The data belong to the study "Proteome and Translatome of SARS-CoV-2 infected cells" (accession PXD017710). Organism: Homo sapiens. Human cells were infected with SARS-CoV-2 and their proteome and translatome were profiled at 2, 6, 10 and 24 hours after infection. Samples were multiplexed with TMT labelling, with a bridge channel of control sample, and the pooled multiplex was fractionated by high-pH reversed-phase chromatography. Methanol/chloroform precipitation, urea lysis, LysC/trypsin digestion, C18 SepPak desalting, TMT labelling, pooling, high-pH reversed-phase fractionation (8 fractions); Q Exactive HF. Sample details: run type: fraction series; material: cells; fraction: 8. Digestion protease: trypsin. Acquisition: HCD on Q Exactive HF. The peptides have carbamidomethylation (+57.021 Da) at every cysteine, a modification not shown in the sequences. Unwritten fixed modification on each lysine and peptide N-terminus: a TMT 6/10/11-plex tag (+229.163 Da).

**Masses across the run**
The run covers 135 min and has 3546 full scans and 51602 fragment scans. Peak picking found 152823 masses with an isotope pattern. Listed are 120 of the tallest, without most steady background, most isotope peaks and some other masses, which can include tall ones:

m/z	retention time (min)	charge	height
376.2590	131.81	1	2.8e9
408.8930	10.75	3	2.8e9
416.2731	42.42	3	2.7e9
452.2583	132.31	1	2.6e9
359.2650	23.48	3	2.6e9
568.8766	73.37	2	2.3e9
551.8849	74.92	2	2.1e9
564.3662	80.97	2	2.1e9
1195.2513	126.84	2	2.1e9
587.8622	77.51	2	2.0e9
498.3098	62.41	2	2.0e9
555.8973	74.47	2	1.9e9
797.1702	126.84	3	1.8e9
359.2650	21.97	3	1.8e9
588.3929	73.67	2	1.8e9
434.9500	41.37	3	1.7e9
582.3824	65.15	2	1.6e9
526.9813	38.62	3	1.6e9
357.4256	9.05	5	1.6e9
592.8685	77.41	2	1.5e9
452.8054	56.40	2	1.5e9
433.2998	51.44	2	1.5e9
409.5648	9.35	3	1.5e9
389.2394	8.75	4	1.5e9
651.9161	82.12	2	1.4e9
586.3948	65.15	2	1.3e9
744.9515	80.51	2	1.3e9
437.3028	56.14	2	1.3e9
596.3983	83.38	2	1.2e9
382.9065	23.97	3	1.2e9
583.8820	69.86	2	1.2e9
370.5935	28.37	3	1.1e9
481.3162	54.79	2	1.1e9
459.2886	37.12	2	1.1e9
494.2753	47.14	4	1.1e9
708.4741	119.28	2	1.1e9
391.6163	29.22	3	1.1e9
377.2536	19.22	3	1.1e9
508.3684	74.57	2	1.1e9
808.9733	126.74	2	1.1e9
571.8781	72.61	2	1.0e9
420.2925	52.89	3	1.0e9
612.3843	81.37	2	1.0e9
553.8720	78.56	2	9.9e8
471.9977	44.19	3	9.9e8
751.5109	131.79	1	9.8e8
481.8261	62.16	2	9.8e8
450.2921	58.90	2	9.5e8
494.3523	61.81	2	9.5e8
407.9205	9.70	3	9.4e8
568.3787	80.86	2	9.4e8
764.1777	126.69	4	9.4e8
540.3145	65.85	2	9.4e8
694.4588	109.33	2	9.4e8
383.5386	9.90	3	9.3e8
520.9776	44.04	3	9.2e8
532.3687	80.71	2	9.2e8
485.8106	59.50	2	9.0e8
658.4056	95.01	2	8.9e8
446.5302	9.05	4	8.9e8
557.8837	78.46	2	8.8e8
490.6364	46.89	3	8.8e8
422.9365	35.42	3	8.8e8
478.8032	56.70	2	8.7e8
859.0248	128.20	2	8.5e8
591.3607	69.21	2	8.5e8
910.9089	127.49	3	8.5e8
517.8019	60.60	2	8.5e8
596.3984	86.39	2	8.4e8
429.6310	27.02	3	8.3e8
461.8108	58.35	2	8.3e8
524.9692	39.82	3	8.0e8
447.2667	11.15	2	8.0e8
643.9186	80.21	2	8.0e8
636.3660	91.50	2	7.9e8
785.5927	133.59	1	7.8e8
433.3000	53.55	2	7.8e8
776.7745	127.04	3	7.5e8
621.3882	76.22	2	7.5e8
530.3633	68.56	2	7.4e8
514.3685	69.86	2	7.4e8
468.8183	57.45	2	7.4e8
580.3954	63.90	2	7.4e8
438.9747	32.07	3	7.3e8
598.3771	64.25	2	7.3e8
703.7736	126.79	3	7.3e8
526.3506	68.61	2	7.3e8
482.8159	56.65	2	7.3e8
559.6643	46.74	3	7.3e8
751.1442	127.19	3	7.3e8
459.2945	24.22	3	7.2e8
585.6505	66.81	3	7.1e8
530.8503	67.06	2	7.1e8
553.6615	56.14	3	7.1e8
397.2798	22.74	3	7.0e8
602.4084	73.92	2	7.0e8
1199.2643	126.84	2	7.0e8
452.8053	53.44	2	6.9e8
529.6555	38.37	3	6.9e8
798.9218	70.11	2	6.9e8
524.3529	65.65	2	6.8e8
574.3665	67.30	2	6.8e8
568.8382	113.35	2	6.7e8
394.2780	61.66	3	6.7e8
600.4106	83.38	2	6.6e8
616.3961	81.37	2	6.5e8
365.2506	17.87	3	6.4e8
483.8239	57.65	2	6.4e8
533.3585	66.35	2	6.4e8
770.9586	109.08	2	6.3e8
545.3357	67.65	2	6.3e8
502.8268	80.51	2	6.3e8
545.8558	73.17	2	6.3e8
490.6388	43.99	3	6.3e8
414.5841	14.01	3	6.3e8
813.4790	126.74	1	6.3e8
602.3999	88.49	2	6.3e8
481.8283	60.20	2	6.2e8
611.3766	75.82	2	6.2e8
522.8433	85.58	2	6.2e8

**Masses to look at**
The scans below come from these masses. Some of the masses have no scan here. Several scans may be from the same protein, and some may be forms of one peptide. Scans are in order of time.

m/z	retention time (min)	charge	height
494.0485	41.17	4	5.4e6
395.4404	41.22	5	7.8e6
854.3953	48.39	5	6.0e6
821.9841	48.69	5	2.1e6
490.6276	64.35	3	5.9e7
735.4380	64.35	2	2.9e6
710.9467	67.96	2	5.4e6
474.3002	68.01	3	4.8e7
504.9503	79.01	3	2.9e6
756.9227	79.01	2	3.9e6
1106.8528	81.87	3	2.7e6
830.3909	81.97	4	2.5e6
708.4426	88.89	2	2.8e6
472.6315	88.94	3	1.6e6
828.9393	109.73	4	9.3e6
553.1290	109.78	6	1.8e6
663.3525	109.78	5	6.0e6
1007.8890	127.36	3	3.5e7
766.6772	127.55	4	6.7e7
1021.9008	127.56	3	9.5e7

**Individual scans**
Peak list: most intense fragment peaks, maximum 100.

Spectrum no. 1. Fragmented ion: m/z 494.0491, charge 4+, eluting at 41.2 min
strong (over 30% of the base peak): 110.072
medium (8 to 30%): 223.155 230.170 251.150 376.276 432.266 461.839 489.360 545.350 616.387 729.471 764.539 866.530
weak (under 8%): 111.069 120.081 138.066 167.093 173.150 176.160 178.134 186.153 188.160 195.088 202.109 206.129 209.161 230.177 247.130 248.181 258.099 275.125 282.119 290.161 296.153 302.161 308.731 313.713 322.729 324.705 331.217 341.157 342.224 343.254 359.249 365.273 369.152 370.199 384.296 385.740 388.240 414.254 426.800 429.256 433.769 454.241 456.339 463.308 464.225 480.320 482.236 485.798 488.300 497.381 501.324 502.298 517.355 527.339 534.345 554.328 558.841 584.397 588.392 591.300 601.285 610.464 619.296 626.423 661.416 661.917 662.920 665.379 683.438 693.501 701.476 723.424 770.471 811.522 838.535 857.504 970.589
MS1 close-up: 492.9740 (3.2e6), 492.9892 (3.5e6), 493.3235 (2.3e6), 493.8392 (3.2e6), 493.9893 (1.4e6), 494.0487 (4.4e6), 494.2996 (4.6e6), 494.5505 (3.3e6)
Leading candidate: TTLALHHLSSGHLK - 99%
Source protein: ER membrane protein complex subunit 1 (EMC1, Q8N766)
Labelled peaks:
m/z 376.276: y1
m/z 489.360: y2
m/z 626.423: y3
m/z 313.713: y3^2+
m/z 683.438: y4
m/z 342.224: y4^2+
m/z 770.471: y5
m/z 385.740: y5^2+
m/z 857.504: y6
m/z 429.256: y6^2+
m/z 970.589: y7
m/z 485.798: y7^2+
m/z 554.328: y8^2+
m/z 331.217: b1
m/z 432.266: b2
m/z 545.350: b3
m/z 616.387: b4
m/z 729.471: b5
m/z 866.530: b6
m/z 433.769: b6^2+
m/z 502.298: b7^2+
m/z 558.841: b8^2+
m/z 359.249: y1-NH3
m/z 414.254: b2-H2O
m/z 527.339: b3-H2O
m/z 665.379: b11-H2O^2+
m/z 517.355: a3
m/z 588.392: a4
m/z 701.476: a5
m/z 838.535: a6
m/z 167.093: internal-GH-CO
m/z 195.088: internal-GH
m/z 223.155: internal-LH-CO
m/z 247.130: internal-HH-CO
m/z 251.150: internal-LH
m/z 275.125: internal-HH
m/z 282.119: internal-SGH
m/z 369.152: internal-SSGH
m/z 110.072: imm(H)
m/z 230.170: cleaved tag

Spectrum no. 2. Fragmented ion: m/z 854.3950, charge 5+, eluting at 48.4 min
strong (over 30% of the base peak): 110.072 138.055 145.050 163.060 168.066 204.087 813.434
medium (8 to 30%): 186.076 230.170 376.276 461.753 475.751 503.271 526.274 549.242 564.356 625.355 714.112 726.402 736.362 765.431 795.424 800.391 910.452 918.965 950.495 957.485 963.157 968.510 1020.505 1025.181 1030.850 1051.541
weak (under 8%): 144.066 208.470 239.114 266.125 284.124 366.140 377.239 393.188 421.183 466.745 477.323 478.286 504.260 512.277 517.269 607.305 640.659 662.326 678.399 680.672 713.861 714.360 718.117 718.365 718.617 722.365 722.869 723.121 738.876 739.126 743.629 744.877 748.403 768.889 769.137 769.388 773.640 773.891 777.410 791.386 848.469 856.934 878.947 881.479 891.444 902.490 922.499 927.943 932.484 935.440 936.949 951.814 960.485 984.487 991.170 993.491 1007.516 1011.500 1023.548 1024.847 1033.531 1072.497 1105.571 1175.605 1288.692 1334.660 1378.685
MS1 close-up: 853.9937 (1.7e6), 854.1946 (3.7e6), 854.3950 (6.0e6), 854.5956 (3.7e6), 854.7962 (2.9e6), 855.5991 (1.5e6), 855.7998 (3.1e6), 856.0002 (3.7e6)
Leading candidate: FTFTSHTPGEHQICLHSN(HexNAc2Hex6)STK at M+2 - 90%
Source protein: Transmembrane emp24 domain-containing protein 9 (TMED9, Q9BVK6)
Labelled peaks:
m/z 376.276: y1
m/z 477.323: y2
m/z 564.356: y3
m/z 678.399: y4
m/z 765.431: y5
m/z 902.490: y6
m/z 1175.605: y8
m/z 1288.692: y9
m/z 777.410: y11^2+
m/z 918.965: y14^2+
m/z 377.239: b1
m/z 478.286: b2
m/z 625.355: b3
m/z 726.402: b4
m/z 813.434: b5
m/z 950.495: b6
m/z 475.751: b6^2+
m/z 1051.541: b7
m/z 526.274: b7^2+
m/z 1334.660: b10
m/z 736.362: b11^2+
m/z 800.391: b12^2+
m/z 856.934: b13^2+
m/z 936.949: b14^2+
m/z 993.491: b15^2+
m/z 748.403: y5-NH3
m/z 768.889: y11-NH3^2+
m/z 910.452: y14-NH3^2+
m/z 960.485: y15-H2O^2+
m/z 795.424: b5-H2O
m/z 932.484: b6-H2O
m/z 466.745: b6-H2O^2+
m/z 1033.531: b7-H2O
m/z 517.269: b7-H2O^2+
m/z 791.386: b12-H2O^2+
m/z 927.943: b14-H2O^2+
m/z 984.487: b15-H2O^2+
m/z 922.499: a6
m/z 1023.548: a7
m/z 138.055: oxonium HexNAc fragment
m/z 144.066: oxonium HexNAc fragment
m/z 168.066: oxonium HexNAc-2H2O
m/z 186.076: oxonium HexNAc-H2O
m/z 204.087: oxonium HexNAc
m/z 366.140: oxonium HexHexNAc
m/z 963.157: Y0^3+
m/z 1030.850: Y1^3+
m/z 239.114: internal-HT
m/z 266.125: internal-HQ
m/z 284.124: internal-PGE
m/z 393.188: internal-HTPG
m/z 421.183: internal-PGEH
m/z 549.242: internal-PGEHQ
m/z 662.326: internal-PGEHQI
m/z 110.072: imm(H)
m/z 230.170: cleaved tag
m/z 769.388: y11-NH3^2+ M+1

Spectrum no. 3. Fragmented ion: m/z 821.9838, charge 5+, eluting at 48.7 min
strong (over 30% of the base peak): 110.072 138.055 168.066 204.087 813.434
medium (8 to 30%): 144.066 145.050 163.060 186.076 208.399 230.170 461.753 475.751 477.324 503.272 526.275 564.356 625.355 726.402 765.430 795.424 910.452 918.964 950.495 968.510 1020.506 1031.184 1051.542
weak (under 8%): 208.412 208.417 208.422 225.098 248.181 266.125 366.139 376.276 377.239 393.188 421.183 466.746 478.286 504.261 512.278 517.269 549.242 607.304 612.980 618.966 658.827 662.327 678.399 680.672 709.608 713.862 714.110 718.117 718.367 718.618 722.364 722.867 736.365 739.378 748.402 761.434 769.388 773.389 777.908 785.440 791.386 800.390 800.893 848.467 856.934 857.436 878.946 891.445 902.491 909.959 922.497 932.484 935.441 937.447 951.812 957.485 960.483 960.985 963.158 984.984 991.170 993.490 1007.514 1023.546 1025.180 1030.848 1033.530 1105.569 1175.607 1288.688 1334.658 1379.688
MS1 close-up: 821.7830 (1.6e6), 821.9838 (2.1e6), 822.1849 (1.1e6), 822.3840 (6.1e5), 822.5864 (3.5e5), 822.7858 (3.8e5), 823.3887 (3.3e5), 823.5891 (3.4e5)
Leading candidate: FTFTSHTPGEHQICLHSN(HexNAc2Hex5)STK at M+2 - 90%
Source protein: Transmembrane emp24 domain-containing protein 9 (TMED9, Q9BVK6)
Labelled peaks:
m/z 376.276: y1
m/z 477.324: y2
m/z 564.356: y3
m/z 678.399: y4
m/z 765.430: y5
m/z 902.491: y6
m/z 1175.607: y8
m/z 1288.688: y9
m/z 918.964: y14^2+
m/z 612.980: y14^3+
m/z 377.239: b1
m/z 478.286: b2
m/z 625.355: b3
m/z 726.402: b4
m/z 813.434: b5
m/z 950.495: b6
m/z 475.751: b6^2+
m/z 1051.542: b7
m/z 526.275: b7^2+
m/z 1334.658: b10
m/z 736.365: b11^2+
m/z 800.390: b12^2+
m/z 856.934: b13^2+
m/z 993.490: b15^2+
m/z 748.402: y5-NH3
m/z 909.959: y14-H2O^2+
m/z 910.452: y14-NH3^2+
m/z 960.483: y15-H2O^2+
m/z 960.985: y15-NH3^2+
m/z 795.424: b5-H2O
m/z 932.484: b6-H2O
m/z 466.746: b6-H2O^2+
m/z 1033.530: b7-H2O
m/z 517.269: b7-H2O^2+
m/z 658.827: b10-H2O^2+
m/z 791.386: b12-H2O^2+
m/z 984.984: b15-NH3^2+
m/z 785.440: a5
m/z 922.497: a6
m/z 1023.546: a7
m/z 138.055: oxonium HexNAc fragment
m/z 144.066: oxonium HexNAc fragment
m/z 168.066: oxonium HexNAc-2H2O
m/z 186.076: oxonium HexNAc-H2O
m/z 204.087: oxonium HexNAc
m/z 366.139: oxonium HexHexNAc
m/z 773.389: Y1^4+
m/z 963.158: Y0^3+
m/z 1030.848: Y1^3+
m/z 225.098: internal-SH
m/z 266.125: internal-HQ
m/z 393.188: internal-HTPG
m/z 421.183: internal-PGEH
m/z 549.242: internal-PGEHQ
m/z 662.327: internal-PGEHQI
m/z 110.072: imm(H)
m/z 230.170: cleaved tag
m/z 800.893: b12^2+ M+1
m/z 857.436: b13^2+ M+1
m/z 1031.184: Y1^3+ M+1

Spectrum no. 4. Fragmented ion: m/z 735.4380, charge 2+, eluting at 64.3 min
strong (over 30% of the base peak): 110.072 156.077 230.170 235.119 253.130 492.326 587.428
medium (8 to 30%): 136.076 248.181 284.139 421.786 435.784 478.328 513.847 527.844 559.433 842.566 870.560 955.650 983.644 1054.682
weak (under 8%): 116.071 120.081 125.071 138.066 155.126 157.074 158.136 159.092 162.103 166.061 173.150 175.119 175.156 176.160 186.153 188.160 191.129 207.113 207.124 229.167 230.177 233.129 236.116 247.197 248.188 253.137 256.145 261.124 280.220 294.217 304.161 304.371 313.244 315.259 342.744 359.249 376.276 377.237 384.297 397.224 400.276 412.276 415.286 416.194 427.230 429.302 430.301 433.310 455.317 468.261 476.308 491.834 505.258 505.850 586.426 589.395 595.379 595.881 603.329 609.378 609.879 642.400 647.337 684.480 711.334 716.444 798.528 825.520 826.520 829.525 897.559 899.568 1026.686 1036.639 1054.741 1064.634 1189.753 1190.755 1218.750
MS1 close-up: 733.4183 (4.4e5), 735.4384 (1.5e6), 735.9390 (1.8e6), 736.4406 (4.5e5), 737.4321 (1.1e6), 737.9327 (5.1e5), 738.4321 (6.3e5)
Leading candidate: KPWLAYPH - 99%
Source protein: Prenylcysteine oxidase 1 (PCYOX1, Q9UHG3)
Labelled peaks:
m/z 156.077: y1
m/z 253.130: y2
m/z 416.194: y3
m/z 587.428: b1
m/z 684.480: b2
m/z 870.560: b3
m/z 983.644: b4
m/z 492.326: b4^2+
m/z 1054.682: b5
m/z 527.844: b5^2+
m/z 609.378: b6^2+
m/z 138.066: y1-H2O
m/z 235.119: y2-H2O
m/z 559.433: a1
m/z 842.566: a3
m/z 955.650: a4
m/z 1026.686: a5
m/z 233.129: internal-YP-CO
m/z 256.145: internal-PW-CO
m/z 261.124: internal-YP
m/z 284.139: internal-PW
m/z 397.224: internal-PWL
m/z 468.261: internal-PWLA
m/z 110.072: imm(H)
m/z 136.076: imm(Y)
m/z 159.092: imm(W)
m/z 230.170: cleaved tag
m/z 609.879: b6^2+ M+1

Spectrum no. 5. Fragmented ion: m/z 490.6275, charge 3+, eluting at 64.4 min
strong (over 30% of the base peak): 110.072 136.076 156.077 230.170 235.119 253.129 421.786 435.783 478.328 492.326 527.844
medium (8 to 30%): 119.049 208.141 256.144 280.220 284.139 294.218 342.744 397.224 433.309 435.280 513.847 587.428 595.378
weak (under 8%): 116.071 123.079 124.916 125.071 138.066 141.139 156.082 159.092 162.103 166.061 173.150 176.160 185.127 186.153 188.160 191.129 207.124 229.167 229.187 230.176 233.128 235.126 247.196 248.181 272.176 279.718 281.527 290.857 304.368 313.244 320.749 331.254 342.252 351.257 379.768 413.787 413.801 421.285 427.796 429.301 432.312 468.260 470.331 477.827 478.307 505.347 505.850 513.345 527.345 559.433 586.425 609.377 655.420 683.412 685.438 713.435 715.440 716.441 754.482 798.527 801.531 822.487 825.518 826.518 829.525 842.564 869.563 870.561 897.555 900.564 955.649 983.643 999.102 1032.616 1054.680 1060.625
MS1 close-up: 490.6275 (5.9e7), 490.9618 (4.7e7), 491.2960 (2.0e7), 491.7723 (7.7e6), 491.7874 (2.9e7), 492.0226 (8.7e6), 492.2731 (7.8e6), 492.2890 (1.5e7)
The same neutral mass as scan 4, at another charge and at about the same time. Recurring here: that scan's b3, b4, b4^2+, b5, b5^2+, b6^2+, y1 and y2.
Leading candidate: KPWLAYPH - 98%
Source protein: Prenylcysteine oxidase 1 (PCYOX1, Q9UHG3)
Labelled peaks:
m/z 156.077: y1
m/z 253.129: y2
m/z 587.428: b1
m/z 294.218: b1^2+
m/z 342.744: b2^2+
m/z 870.561: b3
m/z 435.783: b3^2+
m/z 983.643: b4
m/z 492.326: b4^2+
m/z 1054.680: b5
m/z 527.844: b5^2+
m/z 609.377: b6^2+
m/z 138.066: y1-H2O
m/z 235.119: y2-H2O
m/z 559.433: a1
m/z 842.564: a3
m/z 955.649: a4
m/z 185.127: internal-LA
m/z 256.144: internal-PW-CO
m/z 284.139: internal-PW
m/z 397.224: internal-PWL
m/z 468.260: internal-PWLA
m/z 110.072: imm(H)
m/z 136.076: imm(Y)
m/z 159.092: imm(W)
m/z 230.170: cleaved tag

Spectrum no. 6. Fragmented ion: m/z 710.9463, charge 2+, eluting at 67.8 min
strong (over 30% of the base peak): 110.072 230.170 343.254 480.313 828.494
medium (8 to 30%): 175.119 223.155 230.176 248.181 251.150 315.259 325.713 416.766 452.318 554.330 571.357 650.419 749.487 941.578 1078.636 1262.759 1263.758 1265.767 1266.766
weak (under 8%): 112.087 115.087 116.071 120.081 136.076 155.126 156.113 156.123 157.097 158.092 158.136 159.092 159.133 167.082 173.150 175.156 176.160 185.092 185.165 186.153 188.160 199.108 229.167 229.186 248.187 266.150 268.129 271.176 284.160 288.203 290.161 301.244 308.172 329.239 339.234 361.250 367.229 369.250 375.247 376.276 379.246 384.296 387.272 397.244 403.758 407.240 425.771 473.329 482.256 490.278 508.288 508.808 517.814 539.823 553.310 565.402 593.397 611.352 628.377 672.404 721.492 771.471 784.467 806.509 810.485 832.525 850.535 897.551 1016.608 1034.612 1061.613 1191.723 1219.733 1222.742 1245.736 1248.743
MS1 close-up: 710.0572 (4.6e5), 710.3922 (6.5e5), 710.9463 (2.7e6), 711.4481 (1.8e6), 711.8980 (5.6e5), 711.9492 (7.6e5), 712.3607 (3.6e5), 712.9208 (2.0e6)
Leading candidate: LHLGVTPSVIR - 99%
Source protein: Tripeptidyl-peptidase 1 (TPP1, O14773)
Labelled peaks:
m/z 175.119: y1
m/z 288.203: y2
m/z 387.272: y3
m/z 571.357: y5
m/z 672.404: y6
m/z 771.471: y7
m/z 828.494: y8
m/z 941.578: y9
m/z 1078.636: y10
m/z 539.823: y10^2+
m/z 343.254: b1
m/z 480.313: b2
m/z 593.397: b3
m/z 650.419: b4
m/z 749.487: b5
m/z 375.247: b5^2+
m/z 850.535: b6
m/z 425.771: b6^2+
m/z 1034.612: b8
m/z 517.814: b8^2+
m/z 158.092: y1-NH3
m/z 271.176: y2-NH3
m/z 554.330: y5-NH3
m/z 810.485: y8-H2O
m/z 1061.613: y10-NH3
m/z 832.525: b6-H2O
m/z 416.766: b6-H2O^2+
m/z 1016.608: b8-H2O
m/z 508.808: b8-H2O^2+
m/z 315.259: a1
m/z 452.318: a2
m/z 565.402: a3
m/z 721.492: a5
m/z 157.097: internal-GV
m/z 167.082: internal-PS-H2O
m/z 185.092: internal-PS
m/z 199.108: internal-TP
m/z 223.155: internal-HL-CO
m/z 251.150: internal-HL
m/z 266.150: internal-PSV-H2O
m/z 284.160: internal-PSV
m/z 308.172: internal-HLG
m/z 397.244: internal-PSVI
m/z 407.240: internal-HLGV
m/z 110.072: imm(H)
m/z 112.087: imm(R-NH3)
m/z 230.170: cleaved tag

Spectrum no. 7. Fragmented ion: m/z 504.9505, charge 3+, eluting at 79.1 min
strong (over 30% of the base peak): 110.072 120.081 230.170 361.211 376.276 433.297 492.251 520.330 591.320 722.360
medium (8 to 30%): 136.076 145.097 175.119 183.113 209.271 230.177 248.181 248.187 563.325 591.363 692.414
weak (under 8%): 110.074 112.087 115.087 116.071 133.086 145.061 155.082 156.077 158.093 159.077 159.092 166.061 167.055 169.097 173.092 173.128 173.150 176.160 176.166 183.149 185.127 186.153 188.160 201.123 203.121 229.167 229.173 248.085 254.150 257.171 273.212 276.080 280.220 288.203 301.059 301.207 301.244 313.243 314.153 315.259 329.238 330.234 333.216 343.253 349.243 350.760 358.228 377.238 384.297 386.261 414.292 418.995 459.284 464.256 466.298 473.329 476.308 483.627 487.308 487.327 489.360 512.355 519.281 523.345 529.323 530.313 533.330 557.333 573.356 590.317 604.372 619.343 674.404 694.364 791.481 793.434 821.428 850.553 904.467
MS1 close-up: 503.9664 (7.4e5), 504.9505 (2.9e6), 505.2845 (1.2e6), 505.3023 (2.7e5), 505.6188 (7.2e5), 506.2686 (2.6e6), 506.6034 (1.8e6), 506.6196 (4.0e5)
Leading candidate: MMVMVTASGK - 99%
Source protein: ER membrane protein complex subunit 1 (EMC1, Q8N766)
Labelled peaks:
m/z 376.276: y1
m/z 433.297: y2
m/z 520.330: y3
m/z 591.363: y4
m/z 692.414: y5
m/z 791.481: y6
m/z 361.211: b1
m/z 492.251: b2
m/z 591.320: b3
m/z 722.360: b4
m/z 821.428: b5
m/z 573.356: y4-H2O
m/z 674.404: y5-H2O
m/z 904.467: b6-H2O
m/z 333.216: a1
m/z 464.256: a2
m/z 563.325: a3
m/z 694.364: a4
m/z 793.434: a5
m/z 145.061: internal-SG
m/z 145.097: internal-TA-CO
m/z 155.082: internal-TA-H2O
m/z 159.077: internal-AS
m/z 173.092: internal-TA
m/z 173.128: internal-VT-CO
m/z 183.113: internal-VT-H2O
m/z 201.123: internal-VT
m/z 230.170: cleaved tag

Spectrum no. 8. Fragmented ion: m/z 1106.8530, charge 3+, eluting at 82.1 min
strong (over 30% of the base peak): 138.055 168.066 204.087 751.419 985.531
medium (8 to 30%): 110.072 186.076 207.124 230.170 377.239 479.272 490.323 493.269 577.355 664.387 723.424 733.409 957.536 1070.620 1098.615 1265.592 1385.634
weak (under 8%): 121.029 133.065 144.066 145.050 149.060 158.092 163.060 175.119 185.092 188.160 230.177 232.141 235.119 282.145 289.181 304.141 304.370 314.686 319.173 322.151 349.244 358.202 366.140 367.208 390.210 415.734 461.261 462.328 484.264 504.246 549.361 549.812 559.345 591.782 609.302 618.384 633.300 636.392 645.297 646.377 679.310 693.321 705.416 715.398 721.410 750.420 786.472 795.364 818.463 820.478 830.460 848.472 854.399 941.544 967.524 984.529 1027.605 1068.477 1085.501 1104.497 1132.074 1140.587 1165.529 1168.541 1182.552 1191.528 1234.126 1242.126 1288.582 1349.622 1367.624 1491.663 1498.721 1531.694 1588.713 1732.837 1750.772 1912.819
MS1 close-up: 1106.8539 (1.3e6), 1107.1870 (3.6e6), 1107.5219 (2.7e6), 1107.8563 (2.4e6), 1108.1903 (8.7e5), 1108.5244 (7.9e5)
Leading candidate: FLSSSPHLPPSSYFNASGR with an N-glycan of about 1038 Da, composition not settled - 90%
Source protein: Tripeptidyl-peptidase 1 (TPP1, O14773)
Labelled peaks:
m/z 175.119: y1
m/z 232.141: y2
m/z 319.173: y3
m/z 390.210: y4
m/z 1085.501: y10
m/z 1182.552: y11
m/z 591.782: y11^2+
m/z 377.239: b1
m/z 490.323: b2
m/z 577.355: b3
m/z 664.387: b4
m/z 751.419: b5
m/z 848.472: b6
m/z 985.531: b7
m/z 493.269: b7^2+
m/z 1098.615: b8
m/z 549.812: b8^2+
m/z 158.092: y1-NH3
m/z 1068.477: y10-NH3
m/z 1165.529: y11-NH3
m/z 559.345: b3-H2O
m/z 646.377: b4-H2O
m/z 733.409: b5-H2O
m/z 830.460: b6-H2O
m/z 967.524: b7-H2O
m/z 484.264: b7-H2O^2+
m/z 349.244: a1
m/z 462.328: a2
m/z 549.361: a3
m/z 636.392: a4
m/z 723.424: a5
m/z 820.478: a6
m/z 957.536: a7
m/z 1070.620: a8
m/z 138.055: oxonium HexNAc fragment
m/z 144.066: oxonium HexNAc fragment
m/z 168.066: oxonium HexNAc-2H2O
m/z 186.076: oxonium HexNAc-H2O
m/z 204.087: oxonium HexNAc
m/z 366.140: oxonium HexHexNAc
m/z 1140.587: Y0^2+
m/z 1242.126: Y1^2+
m/z 185.092: internal-SP
m/z 207.124: internal-PH-CO
m/z 235.119: internal-PH
m/z 282.145: internal-PPS
m/z 304.141: internal-SPH-H2O
m/z 322.151: internal-SPH
m/z 679.310: internal-PPSSYF
m/z 110.072: imm(H)
m/z 230.170: cleaved tag

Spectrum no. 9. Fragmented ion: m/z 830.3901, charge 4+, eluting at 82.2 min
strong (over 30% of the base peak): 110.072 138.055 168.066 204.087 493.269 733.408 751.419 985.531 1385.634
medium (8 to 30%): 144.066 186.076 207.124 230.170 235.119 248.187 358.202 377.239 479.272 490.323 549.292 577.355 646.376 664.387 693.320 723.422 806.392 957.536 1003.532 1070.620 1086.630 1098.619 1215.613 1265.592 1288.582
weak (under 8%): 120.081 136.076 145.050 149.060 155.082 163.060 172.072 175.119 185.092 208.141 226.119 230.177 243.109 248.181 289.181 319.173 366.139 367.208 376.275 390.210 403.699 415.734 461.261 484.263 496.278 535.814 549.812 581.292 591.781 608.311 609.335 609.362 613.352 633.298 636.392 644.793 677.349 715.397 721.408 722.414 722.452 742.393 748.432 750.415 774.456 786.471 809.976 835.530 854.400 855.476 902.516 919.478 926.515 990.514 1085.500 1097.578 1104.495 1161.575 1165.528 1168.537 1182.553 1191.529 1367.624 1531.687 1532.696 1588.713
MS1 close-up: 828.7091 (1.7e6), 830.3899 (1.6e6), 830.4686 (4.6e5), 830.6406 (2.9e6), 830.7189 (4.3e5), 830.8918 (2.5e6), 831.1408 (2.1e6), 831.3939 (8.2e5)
Leading candidate: unknown

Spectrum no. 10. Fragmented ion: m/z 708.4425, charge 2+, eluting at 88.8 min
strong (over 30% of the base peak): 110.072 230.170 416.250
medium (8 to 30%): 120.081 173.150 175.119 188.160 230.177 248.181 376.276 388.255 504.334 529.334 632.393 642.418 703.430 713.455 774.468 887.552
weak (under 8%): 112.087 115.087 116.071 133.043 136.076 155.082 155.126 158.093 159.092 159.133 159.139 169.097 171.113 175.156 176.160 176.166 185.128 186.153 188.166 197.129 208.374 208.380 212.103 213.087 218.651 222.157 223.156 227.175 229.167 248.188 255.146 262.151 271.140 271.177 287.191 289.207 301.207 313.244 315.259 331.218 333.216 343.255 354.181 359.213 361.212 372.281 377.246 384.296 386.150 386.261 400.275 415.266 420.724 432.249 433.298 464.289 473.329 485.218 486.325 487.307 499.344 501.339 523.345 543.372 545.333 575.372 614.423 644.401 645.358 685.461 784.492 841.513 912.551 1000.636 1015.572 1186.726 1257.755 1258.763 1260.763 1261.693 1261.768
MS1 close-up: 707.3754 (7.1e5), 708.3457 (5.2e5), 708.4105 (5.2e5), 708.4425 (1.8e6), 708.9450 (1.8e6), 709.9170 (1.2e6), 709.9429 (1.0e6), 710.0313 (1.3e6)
Leading candidate: WLLAAGAQK - 99%
Source protein: Tripeptidyl-peptidase 1 (TPP1, O14773)
Labelled peaks:
m/z 376.276: y1
m/z 504.334: y2
m/z 575.372: y3
m/z 632.393: y4
m/z 703.430: y5
m/z 774.468: y6
m/z 887.552: y7
m/z 1000.636: y8
m/z 416.250: b1
m/z 529.334: b2
m/z 642.418: b3
m/z 713.455: b4
m/z 784.492: b5
m/z 841.513: b6
m/z 912.551: b7
m/z 486.325: y2-H2O
m/z 487.307: y2-NH3
m/z 388.255: a1
m/z 501.339: a2
m/z 614.423: a3
m/z 685.461: a4
m/z 271.140: internal-AAGA
m/z 159.092: imm(W)
m/z 230.170: cleaved tag

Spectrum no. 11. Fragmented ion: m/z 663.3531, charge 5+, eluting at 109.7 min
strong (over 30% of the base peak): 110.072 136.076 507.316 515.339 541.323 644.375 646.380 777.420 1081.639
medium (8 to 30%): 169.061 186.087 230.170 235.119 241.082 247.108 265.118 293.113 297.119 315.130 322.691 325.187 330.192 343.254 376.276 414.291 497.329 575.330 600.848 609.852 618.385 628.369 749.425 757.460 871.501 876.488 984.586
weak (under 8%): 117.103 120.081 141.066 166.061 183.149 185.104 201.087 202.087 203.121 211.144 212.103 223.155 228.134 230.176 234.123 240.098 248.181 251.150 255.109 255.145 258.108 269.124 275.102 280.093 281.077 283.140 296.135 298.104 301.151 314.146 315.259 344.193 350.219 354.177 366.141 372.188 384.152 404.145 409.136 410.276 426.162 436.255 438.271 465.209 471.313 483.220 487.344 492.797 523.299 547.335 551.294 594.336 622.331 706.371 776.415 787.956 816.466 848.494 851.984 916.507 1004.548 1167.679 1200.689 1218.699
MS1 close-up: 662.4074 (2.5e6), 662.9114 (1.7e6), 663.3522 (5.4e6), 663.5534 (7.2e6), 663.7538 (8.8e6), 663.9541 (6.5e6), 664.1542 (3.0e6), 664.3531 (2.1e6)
Leading candidate: LATMMVQGQEYEAGGSVIHPLNLHMK - 99%
Source protein: Prenylcysteine oxidase 1 (PCYOX1, Q9UHG3)
Labelled peaks:
m/z 376.276: y1
m/z 507.316: y2
m/z 644.375: y3
m/z 322.691: y3^2+
m/z 757.460: y4
m/z 871.501: y5
m/z 436.255: y5^2+
m/z 984.586: y6
m/z 492.797: y6^2+
m/z 1081.639: y7
m/z 541.323: y7^2+
m/z 1218.699: y8
m/z 609.852: y8^2+
m/z 787.956: y12^2+
m/z 816.466: y13^2+
m/z 851.984: y14^2+
m/z 916.507: y15^2+
m/z 343.254: b1
m/z 414.291: b2
m/z 515.339: b3
m/z 646.380: b4
m/z 777.420: b5
m/z 876.488: b6
m/z 1004.548: b7
m/z 497.329: b3-H2O
m/z 628.369: b4-H2O
m/z 315.259: a1
m/z 487.344: a3
m/z 618.385: a4
m/z 749.425: a5
m/z 848.494: a6
m/z 183.149: internal-PL-CO
m/z 186.087: internal-QG
m/z 201.087: internal-EA
m/z 211.144: internal-PL
m/z 223.155: internal-IH-CO
m/z 228.134: internal-VQ
m/z 235.119: internal-HP
m/z 240.098: internal-QE-H2O
m/z 251.150: internal-IH
m/z 258.108: internal-QE
m/z 265.118: internal-EY-CO
m/z 275.102: internal-EY-H2O
m/z 293.113: internal-EY
m/z 297.119: internal-GQE-H2O
m/z 301.151: internal-GGSV
m/z 314.146: internal-QGQ
m/z 315.130: internal-GQE
m/z 325.187: internal-PLN
m/z 350.219: internal-VIH
m/z 438.271: internal-PLNL
m/z 575.330: internal-PLNLH
m/z 706.371: internal-PLNLHM
m/z 110.072: imm(H)
m/z 136.076: imm(Y)
m/z 230.170: cleaved tag

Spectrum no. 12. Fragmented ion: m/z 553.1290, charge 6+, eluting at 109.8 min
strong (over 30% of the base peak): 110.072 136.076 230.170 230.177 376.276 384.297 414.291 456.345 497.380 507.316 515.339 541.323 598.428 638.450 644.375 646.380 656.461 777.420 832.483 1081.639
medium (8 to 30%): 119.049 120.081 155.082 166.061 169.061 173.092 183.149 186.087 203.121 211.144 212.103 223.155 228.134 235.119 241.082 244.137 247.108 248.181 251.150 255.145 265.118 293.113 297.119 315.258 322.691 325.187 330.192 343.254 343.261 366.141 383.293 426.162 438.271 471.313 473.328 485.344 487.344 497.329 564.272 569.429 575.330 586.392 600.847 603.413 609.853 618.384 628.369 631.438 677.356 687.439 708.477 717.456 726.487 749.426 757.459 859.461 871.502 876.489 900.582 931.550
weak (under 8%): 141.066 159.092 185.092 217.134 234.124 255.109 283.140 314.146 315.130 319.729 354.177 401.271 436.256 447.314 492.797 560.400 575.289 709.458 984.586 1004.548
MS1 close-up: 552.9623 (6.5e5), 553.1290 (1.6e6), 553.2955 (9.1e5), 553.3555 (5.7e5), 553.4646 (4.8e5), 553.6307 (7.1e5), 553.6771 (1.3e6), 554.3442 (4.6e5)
Leading candidate: LATMMVQGQEYEAGGSVIHPLNLHMK at M+1 - 99%
Source protein: Prenylcysteine oxidase 1 (PCYOX1, Q9UHG3)
Labelled peaks:
m/z 376.276: y1
m/z 507.316: y2
m/z 644.375: y3
m/z 322.691: y3^2+
m/z 757.459: y4
m/z 871.502: y5
m/z 436.256: y5^2+
m/z 984.586: y6
m/z 492.797: y6^2+
m/z 1081.639: y7
m/z 541.323: y7^2+
m/z 609.853: y8^2+
m/z 343.254: b1
m/z 414.291: b2
m/z 515.339: b3
m/z 646.380: b4
m/z 777.420: b5
m/z 876.489: b6
m/z 1004.548: b7
m/z 497.329: b3-H2O
m/z 628.369: b4-H2O
m/z 315.258: a1
m/z 487.344: a3
m/z 618.384: a4
m/z 749.426: a5
m/z 155.082: internal-AT-H2O
m/z 173.092: internal-AT
m/z 183.149: internal-PL-CO
m/z 186.087: internal-QG
m/z 211.144: internal-PL
m/z 223.155: internal-IH-CO
m/z 228.134: internal-VQ
m/z 235.119: internal-HP
m/z 251.150: internal-IH
m/z 265.118: internal-EY-CO
m/z 293.113: internal-EY
m/z 297.119: internal-GQE-H2O
m/z 314.146: internal-QGQ
m/z 315.130: internal-GQE
m/z 325.187: internal-PLN
m/z 438.271: internal-PLNL
m/z 575.330: internal-PLNLH
m/z 110.072: imm(H)
m/z 136.076: imm(Y)
m/z 230.170: cleaved tag

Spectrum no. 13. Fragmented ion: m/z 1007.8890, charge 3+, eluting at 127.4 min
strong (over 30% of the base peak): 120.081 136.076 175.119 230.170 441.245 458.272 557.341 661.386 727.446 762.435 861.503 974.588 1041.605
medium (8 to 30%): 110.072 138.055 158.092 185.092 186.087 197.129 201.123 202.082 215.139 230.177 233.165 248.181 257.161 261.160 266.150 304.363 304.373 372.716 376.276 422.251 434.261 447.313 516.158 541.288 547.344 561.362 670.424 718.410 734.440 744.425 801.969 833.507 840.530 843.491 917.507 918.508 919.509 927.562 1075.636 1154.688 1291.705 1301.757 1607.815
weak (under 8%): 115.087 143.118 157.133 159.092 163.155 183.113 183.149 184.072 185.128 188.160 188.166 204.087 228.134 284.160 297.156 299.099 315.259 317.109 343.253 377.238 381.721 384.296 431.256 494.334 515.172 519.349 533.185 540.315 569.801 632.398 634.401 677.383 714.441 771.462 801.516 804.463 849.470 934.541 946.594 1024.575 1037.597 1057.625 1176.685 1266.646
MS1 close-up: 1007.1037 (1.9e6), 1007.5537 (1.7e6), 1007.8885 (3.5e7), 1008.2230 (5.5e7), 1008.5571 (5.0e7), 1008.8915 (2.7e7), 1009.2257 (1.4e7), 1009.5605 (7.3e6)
Leading candidate: FGLNTVLTTDNSDLFINSIGIVPSVR - 99%
Source protein: Prenylcysteine oxidase 1 (PCYOX1, Q9UHG3)
Labelled peaks:
m/z 175.119: y1
m/z 458.272: y4
m/z 557.341: y5
m/z 670.424: y6
m/z 727.446: y7
m/z 840.530: y8
m/z 927.562: y9
m/z 1041.605: y10
m/z 1154.688: y11
m/z 1301.757: y12
m/z 377.238: b1
m/z 434.261: b2
m/z 547.344: b3
m/z 661.386: b4
m/z 762.435: b5
m/z 861.503: b6
m/z 974.588: b7
m/z 1075.636: b8
m/z 1176.685: b9
m/z 1291.705: b10
m/z 1607.815: b13
m/z 158.092: y1-NH3
m/z 257.161: y2-NH3
m/z 441.245: y4-NH3
m/z 540.315: y5-NH3
m/z 1024.575: y10-NH3
m/z 744.425: b5-H2O
m/z 843.491: b6-H2O
m/z 1057.625: b8-H2O
m/z 519.349: a3
m/z 734.440: a5
m/z 833.507: a6
m/z 946.594: a7
m/z 183.113: internal-TV-H2O
m/z 184.072: internal-NS-H2O
m/z 185.092: internal-PS
m/z 197.129: internal-VP
m/z 201.123: internal-TV
m/z 202.082: internal-NS
m/z 215.139: internal-LT
m/z 228.134: internal-LN
m/z 233.165: internal-LF-CO
m/z 261.160: internal-LF
m/z 266.150: internal-VPS-H2O
m/z 284.160: internal-VPS
m/z 299.099: internal-DNS-H2O
m/z 317.109: internal-DNS
m/z 120.081: imm(F)
m/z 230.170: cleaved tag

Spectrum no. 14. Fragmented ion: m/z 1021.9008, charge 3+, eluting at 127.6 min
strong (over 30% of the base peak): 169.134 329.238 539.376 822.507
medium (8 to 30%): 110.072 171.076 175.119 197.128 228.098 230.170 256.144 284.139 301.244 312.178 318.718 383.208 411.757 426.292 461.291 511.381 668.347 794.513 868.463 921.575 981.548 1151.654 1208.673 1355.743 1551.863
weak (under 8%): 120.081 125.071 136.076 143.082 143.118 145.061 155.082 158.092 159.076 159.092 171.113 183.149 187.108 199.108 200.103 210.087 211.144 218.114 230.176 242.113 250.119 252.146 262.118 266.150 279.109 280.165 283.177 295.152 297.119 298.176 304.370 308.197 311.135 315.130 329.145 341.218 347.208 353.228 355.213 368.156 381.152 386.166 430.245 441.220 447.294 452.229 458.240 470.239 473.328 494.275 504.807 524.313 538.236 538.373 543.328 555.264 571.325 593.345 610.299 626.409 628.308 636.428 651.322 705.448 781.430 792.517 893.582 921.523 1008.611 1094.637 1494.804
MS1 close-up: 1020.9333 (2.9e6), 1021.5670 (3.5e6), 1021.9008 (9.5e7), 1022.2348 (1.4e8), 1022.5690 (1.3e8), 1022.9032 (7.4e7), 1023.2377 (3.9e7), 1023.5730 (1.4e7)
Leading candidate: VPIPWVSGTSASTPVFGGILSLINEHR - 99%
Source protein: Tripeptidyl-peptidase 1 (TPP1, O14773)
Labelled peaks:
m/z 175.119: y1
m/z 312.178: y2
m/z 441.220: y3
m/z 555.264: y4
m/z 668.347: y5
m/z 781.430: y6
m/z 868.463: y7
m/z 981.548: y8
m/z 1094.637: y9
m/z 1151.654: y10
m/z 1208.673: y11
m/z 1355.743: y12
m/z 1551.863: y14
m/z 329.238: b1
m/z 426.292: b2
m/z 539.376: b3
m/z 636.428: b4
m/z 822.507: b5
m/z 921.575: b6
m/z 1008.611: b7
m/z 158.092: y1-NH3
m/z 295.152: y2-NH3
m/z 538.236: y4-NH3
m/z 651.322: y5-NH3
m/z 1494.804: b13-H2O
m/z 301.244: a1
m/z 511.381: a3
m/z 794.513: a5
m/z 893.582: a6
m/z 143.118: internal-GI-CO
m/z 145.061: internal-SG
m/z 159.076: internal-GT
m/z 169.134: internal-PV-CO
m/z 171.113: internal-GI
m/z 183.149: internal-PI-CO
m/z 187.108: internal-VS
m/z 197.128: internal-PV
m/z 199.108: internal-TP
m/z 211.144: internal-PI
m/z 256.144: internal-PW-CO
m/z 262.118: internal-FGG
m/z 280.165: internal-TPV-H2O
m/z 284.139: internal-PW
m/z 298.176: internal-TPV
m/z 308.197: internal-PIP
m/z 341.218: internal-LIN
m/z 381.152: internal-NEH
m/z 383.208: internal-PWV
m/z 458.240: internal-PVFGG
m/z 470.239: internal-PWVS
m/z 494.275: internal-PIPW
m/z 571.325: internal-PVFGGI
m/z 593.345: internal-PIPWV
m/z 628.308: internal-PWVSGT
m/z 110.072: imm(H)
m/z 120.081: imm(F)
m/z 159.092: imm(W)
m/z 230.170: cleaved tag

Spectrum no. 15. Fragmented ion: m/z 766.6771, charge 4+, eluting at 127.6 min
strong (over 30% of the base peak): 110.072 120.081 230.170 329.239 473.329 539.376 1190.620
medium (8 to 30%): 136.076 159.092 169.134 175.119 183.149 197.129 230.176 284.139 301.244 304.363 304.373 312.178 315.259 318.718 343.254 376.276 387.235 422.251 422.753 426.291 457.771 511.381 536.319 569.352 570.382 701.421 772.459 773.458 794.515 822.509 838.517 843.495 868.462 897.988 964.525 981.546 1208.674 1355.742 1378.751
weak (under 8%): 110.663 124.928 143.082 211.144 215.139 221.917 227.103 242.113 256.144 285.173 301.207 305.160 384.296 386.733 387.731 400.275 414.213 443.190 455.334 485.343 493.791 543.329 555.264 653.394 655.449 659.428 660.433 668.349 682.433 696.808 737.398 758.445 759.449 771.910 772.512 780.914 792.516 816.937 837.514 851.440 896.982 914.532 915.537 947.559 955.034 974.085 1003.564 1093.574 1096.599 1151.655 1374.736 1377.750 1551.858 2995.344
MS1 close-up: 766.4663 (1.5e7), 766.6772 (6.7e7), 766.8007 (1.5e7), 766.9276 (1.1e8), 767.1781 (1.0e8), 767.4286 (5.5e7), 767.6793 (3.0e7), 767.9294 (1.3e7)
Same neutral mass as scan 14, at another charge and at about the same time. The peaks in common include that scan's y4, y5, y7, y8, y10, y11, y12 and y14.
Leading candidate: VPIPWVSGTSASTPVFGGILSLINEHR - 99%
Source protein: Tripeptidyl-peptidase 1 (TPP1, O14773)
Labelled peaks:
m/z 175.119: y1
m/z 312.178: y2
m/z 555.264: y4
m/z 668.349: y5
m/z 868.462: y7
m/z 981.546: y8
m/z 1151.655: y10
m/z 1208.674: y11
m/z 1355.742: y12
m/z 1551.858: y14
m/z 329.239: b1
m/z 426.291: b2
m/z 539.376: b3
m/z 822.509: b5
m/z 851.440: y7-NH3
m/z 964.525: y8-NH3
m/z 896.982: y17-H2O^2+
m/z 301.244: a1
m/z 511.381: a3
m/z 794.515: a5
m/z 110.072: imm(H)
m/z 120.081: imm(F)
m/z 159.092: imm(W)
m/z 230.170: cleaved tag

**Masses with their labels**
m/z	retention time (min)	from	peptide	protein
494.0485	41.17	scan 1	TTLALHHLSSGHLK	EMC1
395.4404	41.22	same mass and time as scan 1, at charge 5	TTLALHHLSSGHLK	EMC1
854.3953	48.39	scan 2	FTFTSHTPGEHQICLHSN(HexNAc2Hex6)STK at M+2	TMED9
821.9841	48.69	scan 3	FTFTSHTPGEHQICLHSN(HexNAc2Hex5)STK at M+2	TMED9
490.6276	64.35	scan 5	KPWLAYPH	PCYOX1
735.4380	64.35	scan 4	KPWLAYPH	PCYOX1
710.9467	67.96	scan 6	LHLGVTPSVIR	TPP1
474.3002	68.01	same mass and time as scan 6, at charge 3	LHLGVTPSVIR	TPP1
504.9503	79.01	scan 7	MMVMVTASGK	EMC1
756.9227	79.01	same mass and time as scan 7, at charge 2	MMVMVTASGK	EMC1
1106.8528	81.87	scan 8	FLSSSPHLPPSSYFNASGR, glycosylated (about 1038 Da of glycan, composition uncertain)	TPP1
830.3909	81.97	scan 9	unknown	-
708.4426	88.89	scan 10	WLLAAGAQK	TPP1
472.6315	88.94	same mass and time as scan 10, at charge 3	WLLAAGAQK	TPP1
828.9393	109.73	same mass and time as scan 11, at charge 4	LATMMVQGQEYEAGGSVIHPLNLHMK	PCYOX1
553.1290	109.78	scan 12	LATMMVQGQEYEAGGSVIHPLNLHMK at M+1	PCYOX1
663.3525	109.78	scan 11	LATMMVQGQEYEAGGSVIHPLNLHMK	PCYOX1
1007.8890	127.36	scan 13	FGLNTVLTTDNSDLFINSIGIVPSVR	PCYOX1
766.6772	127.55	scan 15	VPIPWVSGTSASTPVFGGILSLINEHR	TPP1
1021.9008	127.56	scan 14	VPIPWVSGTSASTPVFGGILSLINEHR	TPP1

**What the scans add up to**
- Scans 1 and 7: 2 peptides of ER membrane protein complex subunit 1 (EMC1, Q8N766). These scans cover residues 149-162 and 535-544 of its 993 residues.
- Scans 4, 5, 11, 12 and 13: 3 peptides of Prenylcysteine oxidase 1 (PCYOX1, Q9UHG3). These scans cover residues 75-100, 365-390 and 431-438 of its 505 residues.
- Scans 6, 8, 10, 14 and 15: 4 peptides of Tripeptidyl-peptidase 1 (TPP1, O14773). These scans cover residues 102-110, 196-206, 429-447 and 466-492 of its 563 residues.